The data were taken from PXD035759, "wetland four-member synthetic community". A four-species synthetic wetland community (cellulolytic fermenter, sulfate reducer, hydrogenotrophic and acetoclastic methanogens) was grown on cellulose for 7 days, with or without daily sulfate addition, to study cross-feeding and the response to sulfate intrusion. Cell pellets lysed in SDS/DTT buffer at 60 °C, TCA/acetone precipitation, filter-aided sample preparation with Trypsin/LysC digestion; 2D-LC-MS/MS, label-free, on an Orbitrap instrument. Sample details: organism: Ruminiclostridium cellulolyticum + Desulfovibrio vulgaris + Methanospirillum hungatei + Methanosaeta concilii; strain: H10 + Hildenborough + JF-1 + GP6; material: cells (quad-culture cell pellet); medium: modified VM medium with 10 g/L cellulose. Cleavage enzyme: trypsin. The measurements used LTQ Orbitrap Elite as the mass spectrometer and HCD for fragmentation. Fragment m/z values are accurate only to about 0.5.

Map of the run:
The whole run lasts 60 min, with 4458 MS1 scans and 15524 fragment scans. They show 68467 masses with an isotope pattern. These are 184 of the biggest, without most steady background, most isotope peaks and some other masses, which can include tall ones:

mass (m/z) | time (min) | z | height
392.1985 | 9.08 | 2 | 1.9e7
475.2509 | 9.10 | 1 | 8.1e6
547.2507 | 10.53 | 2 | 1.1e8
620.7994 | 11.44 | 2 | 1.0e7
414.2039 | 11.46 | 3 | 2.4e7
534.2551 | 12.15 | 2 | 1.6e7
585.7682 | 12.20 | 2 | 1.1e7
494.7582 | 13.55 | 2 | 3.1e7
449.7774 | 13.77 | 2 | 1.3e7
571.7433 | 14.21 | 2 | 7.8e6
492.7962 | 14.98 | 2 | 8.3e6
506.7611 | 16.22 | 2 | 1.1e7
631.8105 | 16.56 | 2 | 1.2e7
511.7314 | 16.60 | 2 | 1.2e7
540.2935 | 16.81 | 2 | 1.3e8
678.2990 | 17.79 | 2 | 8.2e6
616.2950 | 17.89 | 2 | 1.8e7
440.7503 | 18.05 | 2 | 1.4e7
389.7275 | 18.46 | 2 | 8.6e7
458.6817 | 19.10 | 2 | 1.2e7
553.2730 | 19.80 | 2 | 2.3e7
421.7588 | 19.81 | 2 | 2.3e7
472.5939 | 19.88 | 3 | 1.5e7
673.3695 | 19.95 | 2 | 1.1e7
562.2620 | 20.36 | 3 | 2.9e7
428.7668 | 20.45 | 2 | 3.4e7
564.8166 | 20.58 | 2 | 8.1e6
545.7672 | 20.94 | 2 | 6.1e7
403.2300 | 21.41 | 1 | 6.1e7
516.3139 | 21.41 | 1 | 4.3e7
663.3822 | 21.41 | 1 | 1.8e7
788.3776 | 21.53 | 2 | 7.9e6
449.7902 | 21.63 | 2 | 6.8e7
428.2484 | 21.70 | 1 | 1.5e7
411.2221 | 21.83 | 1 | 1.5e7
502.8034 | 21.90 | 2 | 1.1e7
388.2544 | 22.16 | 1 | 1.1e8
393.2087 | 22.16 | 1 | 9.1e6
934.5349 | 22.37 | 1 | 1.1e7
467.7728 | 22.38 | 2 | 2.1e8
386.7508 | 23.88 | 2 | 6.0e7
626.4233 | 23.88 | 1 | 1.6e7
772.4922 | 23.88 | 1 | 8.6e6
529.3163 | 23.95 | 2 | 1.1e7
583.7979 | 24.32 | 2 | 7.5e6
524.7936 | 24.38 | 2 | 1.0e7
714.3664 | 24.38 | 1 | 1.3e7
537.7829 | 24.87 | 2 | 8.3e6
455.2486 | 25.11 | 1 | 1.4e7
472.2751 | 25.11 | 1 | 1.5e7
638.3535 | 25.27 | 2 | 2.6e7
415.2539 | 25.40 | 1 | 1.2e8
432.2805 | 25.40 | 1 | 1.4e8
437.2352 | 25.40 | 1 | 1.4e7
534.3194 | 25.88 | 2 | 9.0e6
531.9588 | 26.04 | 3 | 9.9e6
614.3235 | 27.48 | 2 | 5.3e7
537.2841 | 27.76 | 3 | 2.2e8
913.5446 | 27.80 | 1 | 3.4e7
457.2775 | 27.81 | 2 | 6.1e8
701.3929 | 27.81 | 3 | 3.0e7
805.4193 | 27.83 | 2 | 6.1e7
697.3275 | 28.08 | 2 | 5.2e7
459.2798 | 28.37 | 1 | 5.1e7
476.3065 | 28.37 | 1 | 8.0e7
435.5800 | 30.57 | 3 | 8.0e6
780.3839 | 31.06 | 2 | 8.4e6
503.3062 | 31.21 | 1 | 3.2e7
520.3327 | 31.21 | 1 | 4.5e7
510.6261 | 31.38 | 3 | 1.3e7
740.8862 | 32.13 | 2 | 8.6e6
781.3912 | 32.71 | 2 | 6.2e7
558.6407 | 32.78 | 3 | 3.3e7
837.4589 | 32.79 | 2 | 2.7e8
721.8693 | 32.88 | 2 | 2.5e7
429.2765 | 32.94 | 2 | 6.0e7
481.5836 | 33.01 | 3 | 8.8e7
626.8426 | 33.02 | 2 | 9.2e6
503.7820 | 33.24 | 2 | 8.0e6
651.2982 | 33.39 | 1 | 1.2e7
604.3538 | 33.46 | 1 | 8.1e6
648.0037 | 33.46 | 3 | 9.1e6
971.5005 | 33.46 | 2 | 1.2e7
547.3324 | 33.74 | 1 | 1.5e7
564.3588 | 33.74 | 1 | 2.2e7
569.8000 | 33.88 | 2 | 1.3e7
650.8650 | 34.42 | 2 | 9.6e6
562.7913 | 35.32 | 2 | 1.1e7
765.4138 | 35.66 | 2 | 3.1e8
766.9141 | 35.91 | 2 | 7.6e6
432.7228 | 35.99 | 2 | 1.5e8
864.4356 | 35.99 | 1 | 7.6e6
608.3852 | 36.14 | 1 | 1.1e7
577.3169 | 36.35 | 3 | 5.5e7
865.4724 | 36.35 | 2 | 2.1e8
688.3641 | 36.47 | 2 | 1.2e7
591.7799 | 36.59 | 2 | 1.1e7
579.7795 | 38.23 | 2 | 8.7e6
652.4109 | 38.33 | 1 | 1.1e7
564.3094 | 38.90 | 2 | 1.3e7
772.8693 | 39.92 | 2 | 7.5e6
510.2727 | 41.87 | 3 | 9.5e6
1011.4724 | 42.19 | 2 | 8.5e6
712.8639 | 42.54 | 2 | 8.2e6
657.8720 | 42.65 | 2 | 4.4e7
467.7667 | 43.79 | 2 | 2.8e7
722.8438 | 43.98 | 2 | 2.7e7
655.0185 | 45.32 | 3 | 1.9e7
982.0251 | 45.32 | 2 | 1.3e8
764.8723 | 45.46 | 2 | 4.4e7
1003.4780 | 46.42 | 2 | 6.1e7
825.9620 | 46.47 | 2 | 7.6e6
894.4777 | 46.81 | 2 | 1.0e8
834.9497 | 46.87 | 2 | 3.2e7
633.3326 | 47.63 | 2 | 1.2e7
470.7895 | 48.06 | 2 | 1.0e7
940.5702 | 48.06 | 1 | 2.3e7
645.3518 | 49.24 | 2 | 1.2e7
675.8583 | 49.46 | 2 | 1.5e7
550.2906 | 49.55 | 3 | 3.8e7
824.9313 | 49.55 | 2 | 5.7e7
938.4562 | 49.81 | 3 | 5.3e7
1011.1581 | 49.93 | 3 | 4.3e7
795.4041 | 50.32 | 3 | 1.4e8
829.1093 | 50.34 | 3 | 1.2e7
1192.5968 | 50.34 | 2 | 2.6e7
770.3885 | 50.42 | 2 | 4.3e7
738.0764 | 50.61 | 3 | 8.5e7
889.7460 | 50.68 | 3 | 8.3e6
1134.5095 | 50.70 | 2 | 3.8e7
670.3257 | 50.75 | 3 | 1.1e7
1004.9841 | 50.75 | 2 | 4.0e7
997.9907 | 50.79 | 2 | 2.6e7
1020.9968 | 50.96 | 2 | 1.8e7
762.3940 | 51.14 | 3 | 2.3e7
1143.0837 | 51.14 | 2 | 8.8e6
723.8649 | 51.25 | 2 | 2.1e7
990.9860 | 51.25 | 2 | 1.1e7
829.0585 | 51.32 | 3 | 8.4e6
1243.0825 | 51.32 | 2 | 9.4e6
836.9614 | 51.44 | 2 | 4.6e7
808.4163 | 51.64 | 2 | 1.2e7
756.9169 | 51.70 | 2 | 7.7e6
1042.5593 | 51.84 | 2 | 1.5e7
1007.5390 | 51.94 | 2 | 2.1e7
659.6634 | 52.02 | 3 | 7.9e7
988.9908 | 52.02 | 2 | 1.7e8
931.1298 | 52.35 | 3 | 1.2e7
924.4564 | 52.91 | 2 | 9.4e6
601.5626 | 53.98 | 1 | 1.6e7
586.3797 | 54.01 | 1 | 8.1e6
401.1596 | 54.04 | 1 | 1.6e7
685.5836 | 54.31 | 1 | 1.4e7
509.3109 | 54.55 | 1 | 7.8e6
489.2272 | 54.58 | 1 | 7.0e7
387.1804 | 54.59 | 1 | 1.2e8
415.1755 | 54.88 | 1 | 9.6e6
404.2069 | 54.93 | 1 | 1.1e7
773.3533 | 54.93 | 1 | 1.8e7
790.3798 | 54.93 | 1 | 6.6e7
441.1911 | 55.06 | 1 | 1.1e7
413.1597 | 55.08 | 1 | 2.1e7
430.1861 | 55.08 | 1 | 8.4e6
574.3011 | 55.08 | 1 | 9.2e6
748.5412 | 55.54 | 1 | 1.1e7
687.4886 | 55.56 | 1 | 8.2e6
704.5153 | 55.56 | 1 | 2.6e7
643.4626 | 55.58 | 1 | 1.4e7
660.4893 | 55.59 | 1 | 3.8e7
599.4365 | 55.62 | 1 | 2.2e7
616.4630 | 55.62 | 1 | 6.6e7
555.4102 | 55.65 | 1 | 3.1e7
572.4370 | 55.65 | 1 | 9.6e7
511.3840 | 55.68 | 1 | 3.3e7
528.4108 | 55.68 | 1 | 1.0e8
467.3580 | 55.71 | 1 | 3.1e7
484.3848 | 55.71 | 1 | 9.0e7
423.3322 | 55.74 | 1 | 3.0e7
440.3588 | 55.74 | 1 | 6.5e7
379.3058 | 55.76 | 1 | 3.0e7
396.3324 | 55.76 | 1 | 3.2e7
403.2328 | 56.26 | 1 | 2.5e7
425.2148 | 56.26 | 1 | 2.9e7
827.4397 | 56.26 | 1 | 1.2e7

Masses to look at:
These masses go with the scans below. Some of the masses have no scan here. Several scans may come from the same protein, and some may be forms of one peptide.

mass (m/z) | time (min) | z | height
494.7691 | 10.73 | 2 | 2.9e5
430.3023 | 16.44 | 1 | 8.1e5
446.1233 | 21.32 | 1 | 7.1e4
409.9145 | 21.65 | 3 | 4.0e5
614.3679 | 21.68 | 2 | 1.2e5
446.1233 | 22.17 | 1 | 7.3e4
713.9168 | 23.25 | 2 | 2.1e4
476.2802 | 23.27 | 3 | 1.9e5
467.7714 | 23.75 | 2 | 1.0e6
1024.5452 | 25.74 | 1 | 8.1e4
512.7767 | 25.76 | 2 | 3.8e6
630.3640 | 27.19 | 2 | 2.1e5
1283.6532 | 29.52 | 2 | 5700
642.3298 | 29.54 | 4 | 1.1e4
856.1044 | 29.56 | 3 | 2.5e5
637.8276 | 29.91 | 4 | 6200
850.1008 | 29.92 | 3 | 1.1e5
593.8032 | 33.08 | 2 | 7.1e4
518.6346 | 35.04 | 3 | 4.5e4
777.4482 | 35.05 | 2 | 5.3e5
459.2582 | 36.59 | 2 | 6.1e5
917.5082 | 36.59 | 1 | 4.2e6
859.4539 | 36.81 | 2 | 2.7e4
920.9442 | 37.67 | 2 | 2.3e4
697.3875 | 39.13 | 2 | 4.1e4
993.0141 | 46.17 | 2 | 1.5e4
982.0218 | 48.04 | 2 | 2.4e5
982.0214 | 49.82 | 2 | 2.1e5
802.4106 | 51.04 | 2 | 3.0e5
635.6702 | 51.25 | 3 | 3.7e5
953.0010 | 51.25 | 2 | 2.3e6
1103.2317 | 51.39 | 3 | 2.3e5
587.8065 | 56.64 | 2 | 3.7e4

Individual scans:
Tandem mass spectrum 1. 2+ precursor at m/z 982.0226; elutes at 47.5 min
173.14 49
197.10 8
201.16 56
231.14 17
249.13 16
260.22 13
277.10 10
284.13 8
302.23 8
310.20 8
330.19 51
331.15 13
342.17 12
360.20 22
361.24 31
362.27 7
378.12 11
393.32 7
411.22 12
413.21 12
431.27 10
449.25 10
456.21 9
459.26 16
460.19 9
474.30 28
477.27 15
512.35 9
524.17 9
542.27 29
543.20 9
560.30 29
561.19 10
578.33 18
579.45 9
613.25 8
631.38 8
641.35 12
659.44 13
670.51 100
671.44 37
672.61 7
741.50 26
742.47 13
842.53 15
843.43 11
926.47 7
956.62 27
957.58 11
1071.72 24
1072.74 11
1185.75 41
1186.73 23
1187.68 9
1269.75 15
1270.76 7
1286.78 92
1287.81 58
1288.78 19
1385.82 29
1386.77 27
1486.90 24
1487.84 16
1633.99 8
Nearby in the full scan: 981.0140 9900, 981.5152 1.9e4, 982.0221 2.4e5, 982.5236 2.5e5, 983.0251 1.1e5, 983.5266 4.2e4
Assignments: 260.22 = y2 +LK, 361.24 = y3 +T, 474.30 = y4 +L, 670.51 = y6 +PV, 741.50 = y7 +A, 842.53 = y8 +T, 956.62 = y9 +N, 1071.72 = y10 +D, 1185.75 = y11 +N, 1286.78 = y12 +T, 1385.82 = y13 +V, 1486.90 = y14 +T, 1633.99 = y15 +F, 201.16 = b2 +TV, 330.19 = b3 +E, 477.27 = b4 +F, 578.33 = b5 +T, 1269.75 = y12-NH3, 459.26 = b4-H2O, 560.30 = b5-H2O, 659.44 = b6-H2O, 173.14 = a2, 302.23 = a3, 449.25 = a4, 362.27 = y3 M+1, 561.19 = b5-H2O M+1, 579.45 = b5 M+1, 671.44 = y6 M+1, 742.47 = y7 M+1, 843.43 = y8 M+1, 957.58 = y9 M+1, 1072.74 = y10 M+1, 1186.73 = y11 M+1, 1270.76 = y12-NH3 M+1, 1287.81 = y12 M+1, 1386.77 = y13 M+1, 1487.84 = y14 M+1
Suggested sequence: TVEFTVTNDNTAPVLTLK, very high
Protein: SLH domain-containing protein (Ccel_3398, B8I1Q1)

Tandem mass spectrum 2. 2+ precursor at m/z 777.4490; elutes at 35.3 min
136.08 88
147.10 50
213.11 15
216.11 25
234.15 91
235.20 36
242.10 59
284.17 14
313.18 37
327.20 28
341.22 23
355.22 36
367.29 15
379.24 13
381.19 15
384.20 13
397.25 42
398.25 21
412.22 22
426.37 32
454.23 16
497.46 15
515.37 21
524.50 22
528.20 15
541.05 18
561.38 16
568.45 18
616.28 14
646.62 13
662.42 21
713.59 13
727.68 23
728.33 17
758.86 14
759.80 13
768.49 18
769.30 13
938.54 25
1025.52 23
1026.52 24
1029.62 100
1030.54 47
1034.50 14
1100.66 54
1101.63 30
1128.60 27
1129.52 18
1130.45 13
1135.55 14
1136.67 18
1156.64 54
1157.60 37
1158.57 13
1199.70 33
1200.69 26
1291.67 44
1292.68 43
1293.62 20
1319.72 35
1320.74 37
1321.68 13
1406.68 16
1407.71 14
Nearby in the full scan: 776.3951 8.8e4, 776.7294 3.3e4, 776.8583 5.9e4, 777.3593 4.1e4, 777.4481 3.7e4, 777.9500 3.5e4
Assignments: 147.10 = y1 +K, 561.38 = y5, 662.42 = y6 +T, 1029.62 = y10, 515.37 = y10^2, 1100.66 = y11 +A, 1199.70 = y12 +V, 713.59 = y14^2 +LI, 242.10 = b3 +AGL, 355.22 = b4 +I, 454.23 = b5 +V, 1291.67 = b14-NH3, 327.20 = a4, 768.49 = parent-H2O^2, 1030.54 = y10 M+1, 1101.63 = y11 M+1, 1200.69 = y12 M+1, 1292.68 = b14-NH3 M+1
Suggested sequence: AGLIVAPAAQTVTDVK, very high
Protein: SLH domain-containing protein (Ccel_3398, B8I1Q1)

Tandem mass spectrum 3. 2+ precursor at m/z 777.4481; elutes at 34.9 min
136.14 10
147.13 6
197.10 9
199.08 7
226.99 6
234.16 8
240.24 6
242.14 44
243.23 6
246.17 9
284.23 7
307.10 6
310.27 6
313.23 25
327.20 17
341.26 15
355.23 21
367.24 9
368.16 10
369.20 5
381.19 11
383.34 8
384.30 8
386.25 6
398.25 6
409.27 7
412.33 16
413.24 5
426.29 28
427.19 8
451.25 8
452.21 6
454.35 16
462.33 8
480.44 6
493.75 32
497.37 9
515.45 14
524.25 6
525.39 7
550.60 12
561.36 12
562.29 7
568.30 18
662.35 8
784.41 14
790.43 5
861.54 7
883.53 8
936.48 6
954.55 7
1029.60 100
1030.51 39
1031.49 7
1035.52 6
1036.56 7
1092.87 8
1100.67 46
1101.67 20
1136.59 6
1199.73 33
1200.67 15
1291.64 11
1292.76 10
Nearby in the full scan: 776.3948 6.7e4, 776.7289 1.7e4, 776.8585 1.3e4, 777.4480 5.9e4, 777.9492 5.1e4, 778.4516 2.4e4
The same precursor as scan 2 and at about the same time. The peaks in common include that scan's b5, y1, y5, y6, y10, y10^2, y11 and y12.
Assignments: 147.13 = y1 +K, 246.17 = y2 +V, 462.33 = y4 +TD, 561.36 = y5 +V, 662.35 = y6 +T, 790.43 = y7 +Q, 861.54 = y8 +A, 1029.60 = y10 +PA, 515.45 = y10^2, 1100.67 = y11 +A, 1199.73 = y12 +V, 242.14 = b3 +AGL, 355.23 = b4 +I, 454.35 = b5 +V, 525.39 = b6 +A, 1291.64 = b14-NH3, 327.20 = a4, 426.29 = a5, 497.37 = a6, 1030.51 = y10 M+1, 1101.67 = y11 M+1, 1200.67 = y12 M+1, 1292.76 = b14-NH3 M+1
Suggested sequence: AGLIVAPAAQTVTDVK, very high
Protein: SLH domain-containing protein (Ccel_3398, B8I1Q1)

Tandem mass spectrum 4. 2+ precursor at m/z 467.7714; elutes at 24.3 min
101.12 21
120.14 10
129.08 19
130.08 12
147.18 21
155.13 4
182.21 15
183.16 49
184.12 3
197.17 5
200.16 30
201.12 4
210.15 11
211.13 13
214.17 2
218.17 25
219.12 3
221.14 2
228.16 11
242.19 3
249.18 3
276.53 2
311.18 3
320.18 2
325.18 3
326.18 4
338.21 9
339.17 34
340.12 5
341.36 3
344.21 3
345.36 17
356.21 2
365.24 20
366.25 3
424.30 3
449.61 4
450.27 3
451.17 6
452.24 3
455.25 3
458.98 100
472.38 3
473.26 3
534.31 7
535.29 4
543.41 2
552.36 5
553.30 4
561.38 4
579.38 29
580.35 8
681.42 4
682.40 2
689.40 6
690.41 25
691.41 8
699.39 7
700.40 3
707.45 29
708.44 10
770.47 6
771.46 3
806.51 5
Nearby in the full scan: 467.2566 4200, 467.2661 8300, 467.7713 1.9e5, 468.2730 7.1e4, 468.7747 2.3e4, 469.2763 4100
Assignments: 147.18 = y1 +K, 218.17 = y2 +A, 365.24 = y3 +F, 579.38 = y5 +IT, 707.45 = y6 +Q, 806.51 = y7 +V, 228.16 = b2 +QV, 356.21 = b3 +Q, 129.08 = y1-H2O, 561.38 = y5-H2O, 690.41 = y6-NH3, 345.36 = y6-H2O^2, 210.15 = b2-H2O, 211.13 = b2-NH3, 338.21 = b3-H2O, 339.17 = b3-NH3, 552.36 = b5-H2O, 699.39 = b6-H2O, 770.47 = b7-H2O, 101.12 = a1, 200.16 = a2, 458.98 = parent-H2O^2, 120.14 = imm(F), 366.25 = y3 M+1, 580.35 = y5 M+1, 691.41 = y6-NH3 M+1, 708.44 = y6 M+1
Suggested sequence: QVQITFAK, very high
Protein: SLH domain-containing protein (Ccel_3398, B8I1Q1)

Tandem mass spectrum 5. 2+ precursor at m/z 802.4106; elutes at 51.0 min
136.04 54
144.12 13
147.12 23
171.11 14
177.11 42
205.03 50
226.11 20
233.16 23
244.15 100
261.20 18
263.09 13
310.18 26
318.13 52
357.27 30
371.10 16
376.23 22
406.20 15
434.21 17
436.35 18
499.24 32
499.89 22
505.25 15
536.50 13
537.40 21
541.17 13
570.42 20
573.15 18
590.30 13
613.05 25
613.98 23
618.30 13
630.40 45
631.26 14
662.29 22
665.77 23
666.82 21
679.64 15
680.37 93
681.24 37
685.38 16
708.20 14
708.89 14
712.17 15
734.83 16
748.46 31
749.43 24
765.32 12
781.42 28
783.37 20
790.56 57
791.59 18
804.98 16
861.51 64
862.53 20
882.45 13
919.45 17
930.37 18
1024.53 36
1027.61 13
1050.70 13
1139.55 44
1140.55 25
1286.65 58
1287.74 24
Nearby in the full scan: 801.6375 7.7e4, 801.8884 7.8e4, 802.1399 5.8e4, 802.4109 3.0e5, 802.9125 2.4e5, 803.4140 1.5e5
Assignments: 147.12 = y1 +K, 244.15 = y2 +P, 357.27 = y3 +L, 790.56 = y7, 861.51 = y8 +A, 1024.53 = y9 +Y, 1139.55 = y10 +D, 1286.65 = y11 +F, 205.03 = b2 +GF, 318.13 = b3 +I, 226.11 = y2-H2O, 177.11 = a2, 570.42 = y5 or y10^2, 136.04 = imm(Y), 791.59 = y7 M+1, 862.53 = y8 M+1, 1140.55 = y10 M+1, 1287.74 = y11 M+1
Suggested sequence: GFIFDYAGYNVLPK, very high
Protein: SLH domain-containing protein (Ccel_3398, B8I1Q1)

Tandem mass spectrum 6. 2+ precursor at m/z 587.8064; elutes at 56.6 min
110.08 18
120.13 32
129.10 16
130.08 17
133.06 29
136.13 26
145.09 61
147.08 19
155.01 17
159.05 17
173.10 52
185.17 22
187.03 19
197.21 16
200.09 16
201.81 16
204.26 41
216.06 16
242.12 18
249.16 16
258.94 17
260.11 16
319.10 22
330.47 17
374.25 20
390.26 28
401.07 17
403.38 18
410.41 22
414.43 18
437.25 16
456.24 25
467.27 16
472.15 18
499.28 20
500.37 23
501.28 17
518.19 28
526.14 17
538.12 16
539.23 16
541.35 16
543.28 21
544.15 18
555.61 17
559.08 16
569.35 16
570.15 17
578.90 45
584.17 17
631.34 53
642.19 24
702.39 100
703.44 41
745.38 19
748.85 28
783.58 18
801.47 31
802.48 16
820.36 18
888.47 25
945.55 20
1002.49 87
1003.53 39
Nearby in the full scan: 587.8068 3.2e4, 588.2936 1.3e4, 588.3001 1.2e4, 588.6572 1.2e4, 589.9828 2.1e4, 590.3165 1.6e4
Assignments: 147.08 = y1 +K, 204.26 = y2 +G, 319.10 = y3 +D, 390.26 = y4 +A, 518.19 = y5 +Q, 631.34 = y6 +L, 702.39 = y7 +A, 801.47 = y8 +V, 888.47 = y9 +S, 945.55 = y10 +G, 1002.49 = y11 +G, 173.10 = b2 +AT, 374.25 = b5 +GGS, 129.10 = y1-H2O, 130.08 = y1-NH3, 155.01 = b2-H2O, 145.09 = a2, 578.90 = parent-H2O^2, 703.44 = y7 M+1, 802.48 = y8 M+1, 1003.53 = y11 M+1
Suggested sequence: ATGGSVALQADGK, very high
Protein: SLH domain-containing protein (Ccel_3398, B8I1Q1)

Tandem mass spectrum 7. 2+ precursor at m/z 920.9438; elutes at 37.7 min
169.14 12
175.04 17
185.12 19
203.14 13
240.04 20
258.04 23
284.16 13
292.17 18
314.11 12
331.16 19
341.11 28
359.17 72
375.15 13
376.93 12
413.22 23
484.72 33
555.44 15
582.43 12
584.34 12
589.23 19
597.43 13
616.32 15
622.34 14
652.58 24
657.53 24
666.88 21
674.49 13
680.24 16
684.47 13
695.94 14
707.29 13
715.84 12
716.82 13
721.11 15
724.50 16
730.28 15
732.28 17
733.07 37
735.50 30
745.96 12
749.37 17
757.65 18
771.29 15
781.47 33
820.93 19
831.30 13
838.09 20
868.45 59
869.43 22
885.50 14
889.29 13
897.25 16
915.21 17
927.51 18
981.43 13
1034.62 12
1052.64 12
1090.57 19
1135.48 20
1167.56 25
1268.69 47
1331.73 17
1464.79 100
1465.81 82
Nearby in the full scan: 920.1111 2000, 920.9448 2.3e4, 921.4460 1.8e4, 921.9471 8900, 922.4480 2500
Assignments: 375.15 = y3 +KID, 724.50 = y6 +GEY, 781.47 = y7 +G, 868.45 = y8 +S, 981.43 = y9 +I, 1052.64 = y10 +A, 1167.56 = y11 +D, 584.34 = y11^2, 1268.69 = y12 +T, 684.47 = y13^2 +V, 1464.79 = y14 +P, 733.07 = y14^2, 175.04 = b2 +SS, 674.49 = b7, 359.17 = b4-H2O, 869.43 = y8 M+1, 1465.81 = y14 M+1
Suggested sequence: SSTTPVTDAISGGEYKID, very high
Protein: SLH domain-containing protein (Ccel_3398, B8I1Q1)

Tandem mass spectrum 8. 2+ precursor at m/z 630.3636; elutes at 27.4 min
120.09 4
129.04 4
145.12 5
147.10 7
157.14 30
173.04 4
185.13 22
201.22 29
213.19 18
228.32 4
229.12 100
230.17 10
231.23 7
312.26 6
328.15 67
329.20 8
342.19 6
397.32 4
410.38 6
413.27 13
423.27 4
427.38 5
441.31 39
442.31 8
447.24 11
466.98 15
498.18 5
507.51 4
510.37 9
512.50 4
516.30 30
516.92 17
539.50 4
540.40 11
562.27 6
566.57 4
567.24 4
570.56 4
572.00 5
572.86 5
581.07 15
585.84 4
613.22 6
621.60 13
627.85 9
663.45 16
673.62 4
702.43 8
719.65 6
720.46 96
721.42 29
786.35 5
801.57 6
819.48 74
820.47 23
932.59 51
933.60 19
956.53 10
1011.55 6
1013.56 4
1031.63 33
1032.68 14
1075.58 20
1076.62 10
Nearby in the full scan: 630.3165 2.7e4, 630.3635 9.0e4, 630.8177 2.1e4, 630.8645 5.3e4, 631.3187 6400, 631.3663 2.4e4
Assignments: 147.10 = y1 +K, 447.24 = y4 +ATK, 562.27 = y5 +D, 663.45 = y6 +T, 720.46 = y7 +G, 819.48 = y8 +V, 410.38 = y8^2, 932.59 = y9 +L, 466.98 = y9^2, 1031.63 = y10 +V, 516.30 = y10^2, 581.07 = y11^2 +E, 229.12 = b2 +VE, 328.15 = b3 +V, 441.31 = b4 +L, 540.40 = b5 +V, 129.04 = y1-H2O, 702.43 = y7-H2O, 801.57 = y8-H2O, 1013.56 = y10-H2O, 423.27 = b4-H2O, 201.22 = a2, 413.27 = a4, 512.50 = a5, 621.60 = parent-H2O^2, 442.31 = b4 M+1, 721.42 = y7 M+1, 820.47 = y8 M+1, 933.60 = y9 M+1, 1032.68 = y10 M+1
Suggested sequence: VEVLVGTDATKK, very high
Protein: SLH domain-containing protein (Ccel_3398, B8I1Q1)

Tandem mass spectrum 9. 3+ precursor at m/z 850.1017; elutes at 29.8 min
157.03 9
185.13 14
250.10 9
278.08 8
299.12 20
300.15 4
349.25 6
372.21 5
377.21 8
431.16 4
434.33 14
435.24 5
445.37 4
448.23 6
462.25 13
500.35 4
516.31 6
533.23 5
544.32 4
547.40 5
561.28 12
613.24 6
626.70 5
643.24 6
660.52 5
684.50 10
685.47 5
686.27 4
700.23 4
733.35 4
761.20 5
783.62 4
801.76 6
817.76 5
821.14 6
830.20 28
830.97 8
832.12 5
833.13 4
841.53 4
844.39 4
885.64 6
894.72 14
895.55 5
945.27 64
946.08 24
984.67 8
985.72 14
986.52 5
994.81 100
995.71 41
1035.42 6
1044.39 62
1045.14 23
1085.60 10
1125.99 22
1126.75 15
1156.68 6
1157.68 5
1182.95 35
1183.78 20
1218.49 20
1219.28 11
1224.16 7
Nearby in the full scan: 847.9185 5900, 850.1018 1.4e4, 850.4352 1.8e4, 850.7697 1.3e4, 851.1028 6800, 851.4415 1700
Assignments: 372.21 = y4, 500.35 = y5 +Q, 613.24 = y6 +L, 684.50 = y7 +A, 984.67 = y11, 1085.60 = y12 +T, 1156.68 = y13 +A, 830.20 = y18^2, 894.72 = y19^2 +E, 945.27 = y20^2 +T, 994.81 = y21^2 +V, 1044.39 = y22^2 +V, 1125.99 = y23^2 +Y, 1182.95 = y24^2 +N, 1218.49 = y25^2 +A, 185.13 = b2 +IA, 299.12 = b3 +N, 462.25 = b4 +Y, 561.28 = b5 +V, 660.52 = b6 +V, 985.72 = y21-H2O^2, 544.32 = b5-NH3, 434.33 = a4, 685.47 = y7 M+1, 1157.68 = y13 M+1
Suggested sequence: IANYVVTEGTTDKATGGSVALQAD(-18.01)GK, high
Protein: SLH domain-containing protein (Ccel_3398, B8I1Q1)

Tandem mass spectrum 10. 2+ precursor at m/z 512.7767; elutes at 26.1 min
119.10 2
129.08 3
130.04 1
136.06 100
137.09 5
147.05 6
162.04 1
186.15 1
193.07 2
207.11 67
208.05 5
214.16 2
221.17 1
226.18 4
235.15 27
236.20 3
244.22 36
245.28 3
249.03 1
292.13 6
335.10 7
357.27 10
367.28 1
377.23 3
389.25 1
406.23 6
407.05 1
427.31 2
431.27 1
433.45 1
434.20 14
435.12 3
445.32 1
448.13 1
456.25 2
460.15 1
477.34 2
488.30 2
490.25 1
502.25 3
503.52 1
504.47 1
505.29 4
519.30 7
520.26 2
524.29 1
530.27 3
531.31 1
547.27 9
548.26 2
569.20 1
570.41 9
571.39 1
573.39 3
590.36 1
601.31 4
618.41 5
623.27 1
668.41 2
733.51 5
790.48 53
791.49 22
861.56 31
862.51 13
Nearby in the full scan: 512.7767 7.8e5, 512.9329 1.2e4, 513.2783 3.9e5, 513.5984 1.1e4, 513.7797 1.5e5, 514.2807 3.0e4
Relative to scan 5, this peptide measures about 579.27 Da lighter. Recurring here: that scan's y1, y2, y3, y7 and y8.
Assignments: 147.05 = y1 +K, 244.22 = y2 +P, 357.27 = y3 +L, 456.25 = y4 +V, 570.41 = y5 +N, 733.51 = y6 +Y, 790.48 = y7 +G, 861.56 = y8 +A, 235.15 = b2 +YA, 292.13 = b3 +G, 129.08 = y1-H2O, 226.18 = y2-H2O, 207.11 = a2, 427.31 = a4, 571.39 = y5 M+1, 791.49 = y7 M+1, 862.51 = y8 M+1
Suggested sequence: YAGYNVLPK, very high
Protein: SLH domain-containing protein (Ccel_3398, B8I1Q1)

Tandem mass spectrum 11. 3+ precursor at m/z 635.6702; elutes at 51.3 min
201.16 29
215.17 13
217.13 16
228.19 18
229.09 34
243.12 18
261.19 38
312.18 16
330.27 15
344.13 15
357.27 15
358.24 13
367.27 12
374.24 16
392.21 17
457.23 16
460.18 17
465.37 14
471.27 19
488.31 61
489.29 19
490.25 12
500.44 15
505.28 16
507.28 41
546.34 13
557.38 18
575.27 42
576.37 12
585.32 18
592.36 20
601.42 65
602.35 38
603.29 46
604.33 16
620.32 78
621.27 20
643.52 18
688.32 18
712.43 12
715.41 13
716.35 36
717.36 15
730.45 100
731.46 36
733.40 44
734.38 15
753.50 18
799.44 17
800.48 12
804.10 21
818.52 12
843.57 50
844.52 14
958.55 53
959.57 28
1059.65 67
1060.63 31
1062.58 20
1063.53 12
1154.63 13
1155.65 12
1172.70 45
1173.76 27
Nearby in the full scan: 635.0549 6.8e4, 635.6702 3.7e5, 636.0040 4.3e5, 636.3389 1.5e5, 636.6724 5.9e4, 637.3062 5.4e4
Assignments: 261.19 = y2 +NK, 374.24 = y3 +I, 488.31 = y4 +N, 601.42 = y5 +I, 730.45 = y6 +E, 843.57 = y7 +I, 958.55 = y8 +D, 1059.65 = y9 +T, 1172.70 = y10 +L, 643.52 = y11^2 +I, 229.09 = b2 +ID, 457.23 = b5 +GGN, 620.32 = b6 +Y, 733.40 = b7 +I, 1062.58 = b10 +LTD, 357.27 = y3-NH3, 712.43 = y6-H2O, 603.29 = b6-NH3, 715.41 = b7-H2O, 465.37 = b9-H2O^2, 201.16 = a2, 592.36 = a6, 489.29 = y4 M+1, 604.33 = b6-NH3 M+1, 621.27 = b6 M+1, 731.46 = y6 M+1, 734.38 = b7 M+1, 844.52 = y7 M+1, 959.57 = y8 M+1, 1060.63 = y9 M+1, 1063.53 = b10 M+1, 1173.76 = y10 M+1
Suggested sequence: IDGGNYILTDIEININK, very high
Protein: SLH domain-containing protein (Ccel_3398, B8I1Q1)

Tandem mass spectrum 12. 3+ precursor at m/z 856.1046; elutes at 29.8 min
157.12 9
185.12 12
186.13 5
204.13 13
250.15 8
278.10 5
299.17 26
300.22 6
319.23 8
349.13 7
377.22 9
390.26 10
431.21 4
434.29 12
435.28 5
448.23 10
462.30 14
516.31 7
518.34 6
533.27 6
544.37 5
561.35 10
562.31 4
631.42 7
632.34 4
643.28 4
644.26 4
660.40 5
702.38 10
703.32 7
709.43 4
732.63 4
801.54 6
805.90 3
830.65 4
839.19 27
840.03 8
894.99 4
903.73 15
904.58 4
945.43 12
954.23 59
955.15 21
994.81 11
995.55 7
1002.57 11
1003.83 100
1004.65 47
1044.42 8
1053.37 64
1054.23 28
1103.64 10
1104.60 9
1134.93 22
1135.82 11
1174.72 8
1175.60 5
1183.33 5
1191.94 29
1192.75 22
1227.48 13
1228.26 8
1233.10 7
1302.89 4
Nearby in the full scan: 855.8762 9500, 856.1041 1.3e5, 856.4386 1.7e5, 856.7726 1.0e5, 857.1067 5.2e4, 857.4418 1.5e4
Relative to scan 9, this peptide measures about 18.01 Da heavier. Recurring here: that scan's b2, b3, b4, b5 and b6. Shifted by that mass: that scan's y4 to 390.26, y5 to 518.34, y6 to 631.42, y7 to 702.38, y11 to 1002.57.
Assignments: 204.13 = y2 +GK, 319.23 = y3 +D, 390.26 = y4 +A, 518.34 = y5 +Q, 631.42 = y6 +L, 702.38 = y7 +A, 801.54 = y8 +V, 1002.57 = y11 +GGS, 1103.64 = y12 +T, 1174.72 = y13 +A, 1302.89 = y14 +K, 709.43 = y15^2 +D, 839.19 = y18^2 +GTT, 903.73 = y19^2 +E, 954.23 = y20^2 +T, 1003.83 = y21^2 +V, 1053.37 = y22^2 +V, 1134.93 = y23^2 +Y, 1191.94 = y24^2 +N, 1227.48 = y25^2 +A, 185.12 = b2 +IA, 299.17 = b3 +N, 462.30 = b4 +Y, 561.35 = b5 +V, 660.40 = b6 +V, 732.63 = b14^2, 544.37 = b5-NH3, 157.12 = a2, 434.29 = a4, 562.31 = b5 M+1, 1104.60 = y12 M+1, 1175.60 = y13 M+1
Suggested sequence: IANYVVTEGTTDKATGGSVALQADGK, very high
Protein: SLH domain-containing protein (Ccel_3398, B8I1Q1)

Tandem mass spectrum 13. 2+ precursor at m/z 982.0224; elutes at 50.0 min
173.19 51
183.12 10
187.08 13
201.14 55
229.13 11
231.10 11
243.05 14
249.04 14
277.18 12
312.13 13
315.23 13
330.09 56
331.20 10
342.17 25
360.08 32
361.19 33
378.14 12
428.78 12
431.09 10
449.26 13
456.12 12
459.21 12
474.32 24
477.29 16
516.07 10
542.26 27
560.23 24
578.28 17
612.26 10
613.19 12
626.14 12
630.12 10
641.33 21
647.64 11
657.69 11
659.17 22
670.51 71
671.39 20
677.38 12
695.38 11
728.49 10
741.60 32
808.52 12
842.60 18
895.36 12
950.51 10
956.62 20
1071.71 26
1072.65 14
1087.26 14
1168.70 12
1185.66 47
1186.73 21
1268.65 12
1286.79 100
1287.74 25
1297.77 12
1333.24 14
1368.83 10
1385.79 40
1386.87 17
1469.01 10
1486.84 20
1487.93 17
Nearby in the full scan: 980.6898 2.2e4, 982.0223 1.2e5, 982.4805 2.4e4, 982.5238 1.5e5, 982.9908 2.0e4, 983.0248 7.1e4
The same precursor as scan 1, but 2 min later. Shared peaks include that scan's y7, y8, y9, y10, y11, y12, y13 and y14.
Assignments: 361.19 = y3 +TLK, 474.32 = y4 +L, 670.51 = y6 +PV, 741.60 = y7 +A, 842.60 = y8 +T, 956.62 = y9 +N, 1071.71 = y10 +D, 1185.66 = y11 +N, 1286.79 = y12 +T, 1385.79 = y13 +V, 1486.84 = y14 +T, 201.14 = b2 +TV, 330.09 = b3 +E, 477.29 = b4 +F, 578.28 = b5 +T, 677.38 = b6 +V, 183.12 = b2-H2O, 312.13 = b3-H2O, 459.21 = b4-H2O, 560.23 = b5-H2O, 173.19 = a2, 449.26 = a4, 671.39 = y6 M+1, 1072.65 = y10 M+1, 1186.73 = y11 M+1, 1287.74 = y12 M+1, 1386.87 = y13 M+1, 1487.93 = y14 M+1
Suggested sequence: TVEFTVTNDNTAPVLTLK, very high
Protein: SLH domain-containing protein (Ccel_3398, B8I1Q1)

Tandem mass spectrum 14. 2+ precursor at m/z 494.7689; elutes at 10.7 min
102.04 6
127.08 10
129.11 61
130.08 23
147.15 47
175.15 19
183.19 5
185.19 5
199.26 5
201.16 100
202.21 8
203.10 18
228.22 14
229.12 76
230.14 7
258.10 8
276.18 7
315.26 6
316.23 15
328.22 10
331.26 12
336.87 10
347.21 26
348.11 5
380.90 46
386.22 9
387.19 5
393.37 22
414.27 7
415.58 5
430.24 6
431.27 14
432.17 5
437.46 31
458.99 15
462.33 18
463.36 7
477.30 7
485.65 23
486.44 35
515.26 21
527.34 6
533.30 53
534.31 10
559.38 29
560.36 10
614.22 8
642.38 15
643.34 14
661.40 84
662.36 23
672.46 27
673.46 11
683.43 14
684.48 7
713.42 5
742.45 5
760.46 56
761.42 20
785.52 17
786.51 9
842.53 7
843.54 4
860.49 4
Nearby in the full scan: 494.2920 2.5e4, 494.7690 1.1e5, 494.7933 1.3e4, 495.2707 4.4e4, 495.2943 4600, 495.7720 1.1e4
Assignments: 147.15 = y1 +K, 276.18 = y2 +E, 347.21 = y3 +A, 462.33 = y4 +D, 533.30 = y5 +A, 661.40 = y6 +K, 331.26 = y6^2, 760.46 = y7 +V, 380.90 = y7^2, 437.46 = y8^2 +L, 229.12 = b2 +DL, 328.22 = b3 +V, 527.34 = b5 +KA, 642.38 = b6 +D, 713.42 = b7 +A, 842.53 = b8 +E, 129.11 = y1-H2O, 515.26 = y5-H2O, 742.45 = y7-H2O, 201.16 = a2, 485.65 = parent-H2O^2, 463.36 = y4 M+1, 534.31 = y5 M+1, 662.36 = y6 M+1, 761.42 = y7 M+1, 843.54 = b8 M+1
Suggested sequence: DLVKADAEK, very high
Protein: SLH domain-containing protein (Ccel_3398, B8I1Q1)

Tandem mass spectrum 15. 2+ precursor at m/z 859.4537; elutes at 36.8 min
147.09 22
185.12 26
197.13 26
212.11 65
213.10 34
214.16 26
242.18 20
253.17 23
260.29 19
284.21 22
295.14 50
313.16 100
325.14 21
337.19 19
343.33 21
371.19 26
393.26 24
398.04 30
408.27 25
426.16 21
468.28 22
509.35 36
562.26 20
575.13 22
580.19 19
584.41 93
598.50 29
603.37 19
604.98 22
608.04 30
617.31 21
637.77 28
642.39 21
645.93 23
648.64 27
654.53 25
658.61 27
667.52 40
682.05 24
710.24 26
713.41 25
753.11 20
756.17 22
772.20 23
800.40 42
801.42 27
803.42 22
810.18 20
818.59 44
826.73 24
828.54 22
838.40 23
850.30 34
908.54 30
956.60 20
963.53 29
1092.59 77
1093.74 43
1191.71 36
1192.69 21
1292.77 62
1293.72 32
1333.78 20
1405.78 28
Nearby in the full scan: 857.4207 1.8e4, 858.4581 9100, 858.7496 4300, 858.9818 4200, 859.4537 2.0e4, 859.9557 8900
Assignments: 147.09 = y1 +K, 260.29 = y2 +L, 584.41 = y5 +PVQ, 713.41 = y6 +E, 800.40 = y7 +S, 963.53 = y8 +Y, 1092.59 = y9 +E, 1191.71 = y10 +V, 1292.77 = y11 +T, 1405.78 = y12 +L, 212.11 = b2 +PN, 313.16 = b3 +T, 426.16 = b4 +L, 242.18 = y2-H2O, 371.19 = y3-NH3, 295.14 = b3-H2O, 408.27 = b4-H2O, 509.35 = b5-H2O, 850.30 = parent-H2O^2, 801.42 = y7 M+1, 1093.74 = y9 M+1, 1192.69 = y10 M+1, 1293.72 = y11 M+1
Suggested sequence: PNTLTVEYSEPVQLK, very high
Protein: SLH domain-containing protein (Ccel_3398, B8I1Q1)

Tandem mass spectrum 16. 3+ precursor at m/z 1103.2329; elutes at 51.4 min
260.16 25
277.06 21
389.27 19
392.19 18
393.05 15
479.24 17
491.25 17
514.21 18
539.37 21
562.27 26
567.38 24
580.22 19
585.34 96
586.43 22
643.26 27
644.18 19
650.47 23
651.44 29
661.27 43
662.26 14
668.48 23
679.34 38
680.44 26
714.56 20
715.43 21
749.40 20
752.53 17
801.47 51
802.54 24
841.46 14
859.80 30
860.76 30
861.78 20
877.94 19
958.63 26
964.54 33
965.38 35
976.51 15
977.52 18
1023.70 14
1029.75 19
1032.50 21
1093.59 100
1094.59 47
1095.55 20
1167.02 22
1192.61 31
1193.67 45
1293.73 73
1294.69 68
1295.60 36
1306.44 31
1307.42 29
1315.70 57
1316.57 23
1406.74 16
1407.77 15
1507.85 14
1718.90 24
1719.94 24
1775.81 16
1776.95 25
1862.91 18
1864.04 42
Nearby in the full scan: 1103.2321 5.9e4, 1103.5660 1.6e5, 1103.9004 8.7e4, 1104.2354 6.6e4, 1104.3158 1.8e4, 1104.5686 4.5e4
Assignments: 260.16 = y2 +LK, 389.27 = y3 +Q(+0.98), 585.34 = y5 +PV, 714.56 = y6 +E, 801.47 = y7 +S, 964.54 = y8 +Y, 1093.59 = y9 +E, 1192.61 = y10 +V, 1293.73 = y11 +T, 1406.74 = y12 +L, 1507.85 = y13 +T, 1718.90 = y15 +PN, 859.80 = y15^2, 1775.81 = y16 +G, 1862.91 = y17 +S, 1032.50 = y19^2 +TV, 1167.02 = y22^2 +LGV, 1315.70 = y25^2 +PTV, 277.06 = b2 +FE, 392.19 = b3 +D, 479.24 = b4 +S, 580.22 = b5 +T, 679.34 = b6 +V, 976.51 = b9 +PTV, 567.38 = y5-H2O, 1306.44 = y25-H2O^2, 562.27 = b5-H2O, 661.27 = b6-H2O, 586.43 = y5 M+1, 662.26 = b6-H2O M+1, 802.54 = y7 M+1, 1094.59 = y9 M+1, 1294.69 = y11 M+1, 1407.77 = y12 M+1, 1719.94 = y15 M+1
Suggested sequence: FEDSTVPTVLGVTVSGPNTLTVEYSEPVQ(+0.98)LK, very high
Protein: SLH domain-containing protein (Ccel_3398, B8I1Q1)

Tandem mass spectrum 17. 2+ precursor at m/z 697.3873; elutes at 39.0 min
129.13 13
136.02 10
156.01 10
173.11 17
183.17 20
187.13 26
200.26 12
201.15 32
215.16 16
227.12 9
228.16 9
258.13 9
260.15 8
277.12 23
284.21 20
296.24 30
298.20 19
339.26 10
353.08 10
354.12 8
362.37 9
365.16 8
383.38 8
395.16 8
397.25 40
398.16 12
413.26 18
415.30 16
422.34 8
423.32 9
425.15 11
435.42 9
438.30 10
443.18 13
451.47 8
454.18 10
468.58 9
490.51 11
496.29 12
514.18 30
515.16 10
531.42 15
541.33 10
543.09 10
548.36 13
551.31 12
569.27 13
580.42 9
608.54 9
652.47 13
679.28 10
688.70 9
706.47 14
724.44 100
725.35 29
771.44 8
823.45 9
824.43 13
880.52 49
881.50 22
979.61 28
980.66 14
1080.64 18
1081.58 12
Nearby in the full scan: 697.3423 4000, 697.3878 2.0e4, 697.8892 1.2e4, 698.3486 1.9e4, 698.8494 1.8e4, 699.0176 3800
Assignments: 156.01 = y1 +H, 227.12 = y2 +A, 284.21 = y3 +G, 413.26 = y4 +E, 514.18 = y5 +T, 724.44 = y7 +PL, 823.45 = y8 +V, 880.52 = y9 +G, 979.61 = y10 +V, 490.51 = y10^2, 1080.64 = y11 +T, 201.15 = b2 +VT, 415.30 = b4 +LT, 395.16 = y4-H2O, 183.17 = b2-H2O, 296.24 = b3-H2O, 397.25 = b4-H2O, 652.47 = b7-H2O, 173.11 = a2, 496.29 = y5-H2O or b5-H2O, 688.70 = parent-H2O^2, 398.16 = b4-H2O M+1, 515.16 = y5 M+1, 725.35 = y7 M+1, 881.50 = y9 M+1, 980.66 = y10 M+1, 1081.58 = y11 M+1
Suggested sequence: VTLTVGVPLTEGAH, very high
Protein: SLH domain-containing protein (Ccel_3398, B8I1Q1)

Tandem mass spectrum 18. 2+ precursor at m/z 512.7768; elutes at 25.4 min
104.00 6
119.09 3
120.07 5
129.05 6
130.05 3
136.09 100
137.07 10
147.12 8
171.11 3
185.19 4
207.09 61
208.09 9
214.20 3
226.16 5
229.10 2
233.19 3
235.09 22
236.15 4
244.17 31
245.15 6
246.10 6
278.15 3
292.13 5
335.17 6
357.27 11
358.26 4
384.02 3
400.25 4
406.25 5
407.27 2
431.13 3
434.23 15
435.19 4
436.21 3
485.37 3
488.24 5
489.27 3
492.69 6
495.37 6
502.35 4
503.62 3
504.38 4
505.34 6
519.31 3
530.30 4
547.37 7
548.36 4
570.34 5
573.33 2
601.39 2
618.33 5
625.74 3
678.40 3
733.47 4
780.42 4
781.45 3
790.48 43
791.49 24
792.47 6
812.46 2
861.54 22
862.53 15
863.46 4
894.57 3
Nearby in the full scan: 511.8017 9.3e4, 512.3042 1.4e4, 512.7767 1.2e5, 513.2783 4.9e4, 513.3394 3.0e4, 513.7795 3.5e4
Same precursor as scan 10. The peaks in common include scan 10's b3, y1, y2, y3, y5, y6, y7 and y8.
Assignments: 147.12 = y1 +K, 244.17 = y2 +P, 357.27 = y3 +L, 570.34 = y5 +NV, 733.47 = y6 +Y, 790.48 = y7 +G, 861.54 = y8 +A, 235.09 = b2 +YA, 292.13 = b3 +G, 226.16 = y2-H2O, 207.09 = a2, 358.26 = y3 M+1, 791.49 = y7 M+1, 862.53 = y8 M+1
Suggested sequence: YAGYNVLPK, very high
Protein: SLH domain-containing protein (Ccel_3398, B8I1Q1)

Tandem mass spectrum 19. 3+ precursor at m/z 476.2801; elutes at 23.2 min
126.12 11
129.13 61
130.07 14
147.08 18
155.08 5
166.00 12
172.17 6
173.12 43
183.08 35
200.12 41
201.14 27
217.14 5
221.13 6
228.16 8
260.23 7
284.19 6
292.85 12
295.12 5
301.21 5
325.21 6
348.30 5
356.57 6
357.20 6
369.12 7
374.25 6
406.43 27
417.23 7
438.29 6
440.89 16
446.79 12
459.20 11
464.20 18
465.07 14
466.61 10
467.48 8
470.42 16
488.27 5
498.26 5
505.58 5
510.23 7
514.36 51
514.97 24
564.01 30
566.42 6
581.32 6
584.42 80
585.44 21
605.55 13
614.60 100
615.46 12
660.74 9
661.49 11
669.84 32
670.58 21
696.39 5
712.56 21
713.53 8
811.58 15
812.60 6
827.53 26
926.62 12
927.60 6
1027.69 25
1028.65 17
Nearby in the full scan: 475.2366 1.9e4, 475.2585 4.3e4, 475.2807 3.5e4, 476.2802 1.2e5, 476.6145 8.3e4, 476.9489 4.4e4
Assignments: 147.08 = y1 +K, 260.23 = y2 +L, 374.25 = y3 +N, 584.42 = y5 +PL, 292.85 = y5^2, 712.56 = y6 +K, 811.58 = y7 +V, 406.43 = y7^2, 926.62 = y8 +D, 464.20 = y8^2, 1027.69 = y9 +T, 514.36 = y9^2, 564.01 = y10^2 +V, 614.60 = y11^2 +T, 200.12 = b2 +AQ, 301.21 = b3 +T, 129.13 = y1-H2O, 566.42 = y5-H2O, 605.55 = y11-H2O^2, 183.08 = b2-NH3, 284.19 = b3-NH3, 172.17 = a2, 585.44 = y5 M+1, 713.53 = y6 M+1, 812.60 = y7 M+1, 927.60 = y8 M+1, 1028.65 = y9 M+1
Suggested sequence: AQTVTDVKPLNLK, very high
Protein: SLH domain-containing protein (Ccel_3398, B8I1Q1)

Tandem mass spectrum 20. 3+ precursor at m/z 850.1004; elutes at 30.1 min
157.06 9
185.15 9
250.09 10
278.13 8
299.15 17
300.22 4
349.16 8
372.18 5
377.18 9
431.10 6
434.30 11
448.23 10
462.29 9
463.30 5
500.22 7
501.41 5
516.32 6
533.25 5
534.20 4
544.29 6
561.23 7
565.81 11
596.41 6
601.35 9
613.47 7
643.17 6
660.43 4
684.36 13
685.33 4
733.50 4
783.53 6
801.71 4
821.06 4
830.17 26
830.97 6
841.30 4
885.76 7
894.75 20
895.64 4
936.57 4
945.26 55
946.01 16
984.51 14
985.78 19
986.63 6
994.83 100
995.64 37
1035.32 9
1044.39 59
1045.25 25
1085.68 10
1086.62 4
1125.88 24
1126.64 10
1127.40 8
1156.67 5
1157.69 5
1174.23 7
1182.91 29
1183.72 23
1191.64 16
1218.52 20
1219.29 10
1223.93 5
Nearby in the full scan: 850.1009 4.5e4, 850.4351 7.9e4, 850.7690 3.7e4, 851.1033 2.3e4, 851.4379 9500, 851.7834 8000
The same precursor as scan 9 and at about the same time. The peaks in common include that scan's y18^2, y19^2, y20^2, y21^2, y22^2, y23^2, y24^2 and y25^2.
Assignments: 372.18 = y4, 500.22 = y5 +Q, 613.47 = y6 +L, 684.36 = y7 +A, 783.53 = y8 +V, 984.51 = y11 +GGS, 1085.68 = y12 +T, 1156.67 = y13 +A, 830.17 = y18^2, 894.75 = y19^2 +E, 945.26 = y20^2 +T, 994.83 = y21^2 +V, 1044.39 = y22^2 +V, 1125.88 = y23^2 +Y, 1182.91 = y24^2 +N, 1218.52 = y25^2 +A, 185.15 = b2 +IA, 299.15 = b3 +N, 462.29 = b4 +Y, 561.23 = b5 +V, 660.43 = b6 +V, 821.06 = y18-H2O^2, 544.29 = b5-NH3, 157.06 = a2, 434.30 = a4, 685.33 = y7 M+1, 1086.62 = y12 M+1, 1157.69 = y13 M+1
Suggested sequence: IANYVVTEGTTDKATGGSVALQAD(-18.01)GK, high
Protein: SLH domain-containing protein (Ccel_3398, B8I1Q1)

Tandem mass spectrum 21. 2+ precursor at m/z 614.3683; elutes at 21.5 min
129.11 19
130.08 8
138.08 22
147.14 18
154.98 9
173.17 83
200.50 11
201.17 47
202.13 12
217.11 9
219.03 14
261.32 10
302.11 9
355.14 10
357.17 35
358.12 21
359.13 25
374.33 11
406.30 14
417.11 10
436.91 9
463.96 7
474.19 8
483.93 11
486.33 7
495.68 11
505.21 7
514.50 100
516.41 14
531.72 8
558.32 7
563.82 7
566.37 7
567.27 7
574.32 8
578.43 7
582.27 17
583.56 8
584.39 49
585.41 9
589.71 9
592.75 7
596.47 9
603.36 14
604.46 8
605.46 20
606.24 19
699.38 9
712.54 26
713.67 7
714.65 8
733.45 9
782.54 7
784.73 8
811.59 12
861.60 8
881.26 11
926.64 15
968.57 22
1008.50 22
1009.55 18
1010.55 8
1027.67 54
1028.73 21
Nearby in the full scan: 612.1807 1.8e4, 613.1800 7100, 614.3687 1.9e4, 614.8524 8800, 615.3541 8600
Against scan 19, this peptide measures about 199.10 Da lighter. Recurring here: scan 19's y6, y7, y7^2, y8, y8^2, y9, y9^2 and y10^2.
Assignments: 147.14 = y1 +K, 374.33 = y3 +NL, 584.39 = y5 +PL, 712.54 = y6 +K, 811.59 = y7 +V, 406.30 = y7^2, 926.64 = y8 +D, 463.96 = y8^2, 1027.67 = y9 +T, 514.50 = y9^2, 563.82 = y10^2 +V, 201.17 = b2 +TV, 302.11 = b3 +T, 417.11 = b4 +D, 516.41 = b5 +V, 968.57 = b9, 129.11 = y1-H2O, 566.37 = y5-H2O, 173.17 = a2, 357.17 = y6^2 or y3-NH3, 605.46 = parent-H2O^2, 585.41 = y5 M+1, 713.67 = y6 M+1, 1028.73 = y9 M+1
Suggested sequence: TVTDVKPLNLK, very high
Protein: SLH domain-containing protein (Ccel_3398, B8I1Q1)

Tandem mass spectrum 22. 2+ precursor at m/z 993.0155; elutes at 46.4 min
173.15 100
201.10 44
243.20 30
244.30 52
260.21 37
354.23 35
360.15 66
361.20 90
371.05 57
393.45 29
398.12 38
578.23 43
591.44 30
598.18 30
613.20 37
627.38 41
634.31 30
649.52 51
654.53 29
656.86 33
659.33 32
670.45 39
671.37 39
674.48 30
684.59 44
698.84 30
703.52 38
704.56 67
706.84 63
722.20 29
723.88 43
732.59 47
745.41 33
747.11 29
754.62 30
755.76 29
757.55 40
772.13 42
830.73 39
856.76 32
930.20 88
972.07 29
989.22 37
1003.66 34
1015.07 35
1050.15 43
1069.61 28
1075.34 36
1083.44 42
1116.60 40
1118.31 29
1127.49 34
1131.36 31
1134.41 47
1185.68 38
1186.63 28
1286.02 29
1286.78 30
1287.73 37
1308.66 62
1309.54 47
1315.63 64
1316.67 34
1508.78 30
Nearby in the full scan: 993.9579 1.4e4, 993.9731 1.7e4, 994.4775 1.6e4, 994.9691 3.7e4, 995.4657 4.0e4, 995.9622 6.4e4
Assignments: none
Suggested sequence: unidentified

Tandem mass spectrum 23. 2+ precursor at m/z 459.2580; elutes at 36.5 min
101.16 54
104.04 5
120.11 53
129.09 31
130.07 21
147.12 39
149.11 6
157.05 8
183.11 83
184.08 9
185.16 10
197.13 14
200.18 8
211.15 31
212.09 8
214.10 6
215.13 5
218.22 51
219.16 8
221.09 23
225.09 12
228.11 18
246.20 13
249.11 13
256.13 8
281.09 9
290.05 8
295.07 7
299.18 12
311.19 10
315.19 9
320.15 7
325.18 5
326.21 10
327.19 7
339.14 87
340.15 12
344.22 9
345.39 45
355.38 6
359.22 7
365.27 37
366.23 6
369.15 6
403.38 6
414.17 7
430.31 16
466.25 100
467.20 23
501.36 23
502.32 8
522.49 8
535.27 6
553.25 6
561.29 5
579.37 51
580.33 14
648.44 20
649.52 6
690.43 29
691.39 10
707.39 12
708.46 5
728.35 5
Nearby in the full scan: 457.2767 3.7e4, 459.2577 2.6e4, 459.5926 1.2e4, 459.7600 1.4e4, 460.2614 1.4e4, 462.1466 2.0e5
Compared with scan 4, this peptide measures about 17.03 Da lighter. Shared peaks include scan 4's y1, y2, y3, y5 and y6. Shifted by that mass: that scan's b2 to 211.15, b3 to 339.14.
Assignments: 147.12 = y1 +K, 218.22 = y2 +A, 365.27 = y3 +F, 466.25 = y4 +T, 579.37 = y5 +I, 707.39 = y6 +Q, 211.15 = b2 +(-17.03)-QV, 339.14 = b3 +Q, 553.25 = b5 +IT, 129.09 = y1-H2O, 200.18 = y2-H2O, 561.29 = y5-H2O, 690.43 = y6-NH3, 535.27 = b5-H2O, 183.11 = a2, 311.19 = a3, 120.11 = imm(F), 366.23 = y3 M+1, 467.20 = y4 M+1, 580.33 = y5 M+1, 691.39 = y6-NH3 M+1, 708.46 = y6 M+1
Suggested sequence: (-17.03)-QVQITFAK, very high
Protein: SLH domain-containing protein (Ccel_3398, B8I1Q1)

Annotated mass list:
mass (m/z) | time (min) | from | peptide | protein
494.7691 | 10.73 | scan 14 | DLVKADAEK | SLH domain-containing protein (B8I1Q1)
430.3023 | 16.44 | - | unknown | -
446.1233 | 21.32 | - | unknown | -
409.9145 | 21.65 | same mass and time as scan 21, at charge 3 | TVTDVKPLNLK | SLH domain-containing protein (B8I1Q1)
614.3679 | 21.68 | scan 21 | TVTDVKPLNLK | SLH domain-containing protein (B8I1Q1)
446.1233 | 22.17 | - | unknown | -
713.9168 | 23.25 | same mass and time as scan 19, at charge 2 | AQTVTDVKPLNLK | SLH domain-containing protein (B8I1Q1)
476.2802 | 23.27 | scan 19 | AQTVTDVKPLNLK | SLH domain-containing protein (B8I1Q1)
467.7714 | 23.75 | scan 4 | QVQITFAK | SLH domain-containing protein (B8I1Q1)
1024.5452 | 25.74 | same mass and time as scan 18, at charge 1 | YAGYNVLPK | SLH domain-containing protein (B8I1Q1)
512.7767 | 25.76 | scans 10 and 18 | YAGYNVLPK | SLH domain-containing protein (B8I1Q1)
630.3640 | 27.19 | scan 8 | VEVLVGTDATKK | SLH domain-containing protein (B8I1Q1)
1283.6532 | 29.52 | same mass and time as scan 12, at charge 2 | IANYVVTEGTTDKATGGSVALQADGK | SLH domain-containing protein (B8I1Q1)
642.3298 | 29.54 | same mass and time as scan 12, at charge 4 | IANYVVTEGTTDKATGGSVALQADGK | SLH domain-containing protein (B8I1Q1)
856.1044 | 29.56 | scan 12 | IANYVVTEGTTDKATGGSVALQADGK | SLH domain-containing protein (B8I1Q1)
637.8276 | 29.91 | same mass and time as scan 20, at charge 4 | IANYVVTEGTTDKATGGSVALQAD(-18.01)GK | SLH domain-containing protein (B8I1Q1)
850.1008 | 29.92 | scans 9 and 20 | IANYVVTEGTTDKATGGSVALQAD(-18.01)GK | SLH domain-containing protein (B8I1Q1)
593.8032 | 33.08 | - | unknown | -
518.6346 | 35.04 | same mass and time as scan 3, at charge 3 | AGLIVAPAAQTVTDVK | SLH domain-containing protein (B8I1Q1)
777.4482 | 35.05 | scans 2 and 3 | AGLIVAPAAQTVTDVK | SLH domain-containing protein (B8I1Q1)
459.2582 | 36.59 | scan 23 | (-17.03)-QVQITFAK | SLH domain-containing protein (B8I1Q1)
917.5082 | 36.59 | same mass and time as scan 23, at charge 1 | (-17.03)-QVQITFAK | SLH domain-containing protein (B8I1Q1)
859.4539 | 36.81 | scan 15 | PNTLTVEYSEPVQLK | SLH domain-containing protein (B8I1Q1)
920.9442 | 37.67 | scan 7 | SSTTPVTDAISGGEYKID | SLH domain-containing protein (B8I1Q1)
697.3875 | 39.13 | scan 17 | VTLTVGVPLTEGAH | SLH domain-containing protein (B8I1Q1)
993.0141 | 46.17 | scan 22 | unknown | -
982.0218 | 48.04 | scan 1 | TVEFTVTNDNTAPVLTLK | SLH domain-containing protein (B8I1Q1)
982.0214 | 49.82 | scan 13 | TVEFTVTNDNTAPVLTLK | SLH domain-containing protein (B8I1Q1)
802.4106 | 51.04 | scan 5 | GFIFDYAGYNVLPK | SLH domain-containing protein (B8I1Q1)
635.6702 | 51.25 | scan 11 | IDGGNYILTDIEININK | SLH domain-containing protein (B8I1Q1)
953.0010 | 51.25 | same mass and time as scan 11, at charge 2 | IDGGNYILTDIEININK | SLH domain-containing protein (B8I1Q1)
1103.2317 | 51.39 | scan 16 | FEDSTVPTVLGVTVSGPNTLTVEYSEPVQ(+0.98)LK | SLH domain-containing protein (B8I1Q1)
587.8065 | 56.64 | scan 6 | ATGGSVALQADGK | SLH domain-containing protein (B8I1Q1)

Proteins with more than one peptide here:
- Scans 1, 2, 3, 4, 5, 6, 7, 8, 9, 10, 11, 12, 13, 14, 15, 16, 17, 18, 19, 20, 21 and 23: 16 peptides of SLH domain-containing protein (Ccel_3398, B8I1Q1). These scans cover residues 202-213, 219-282, 315-392 and 400-431 of its 974 residues.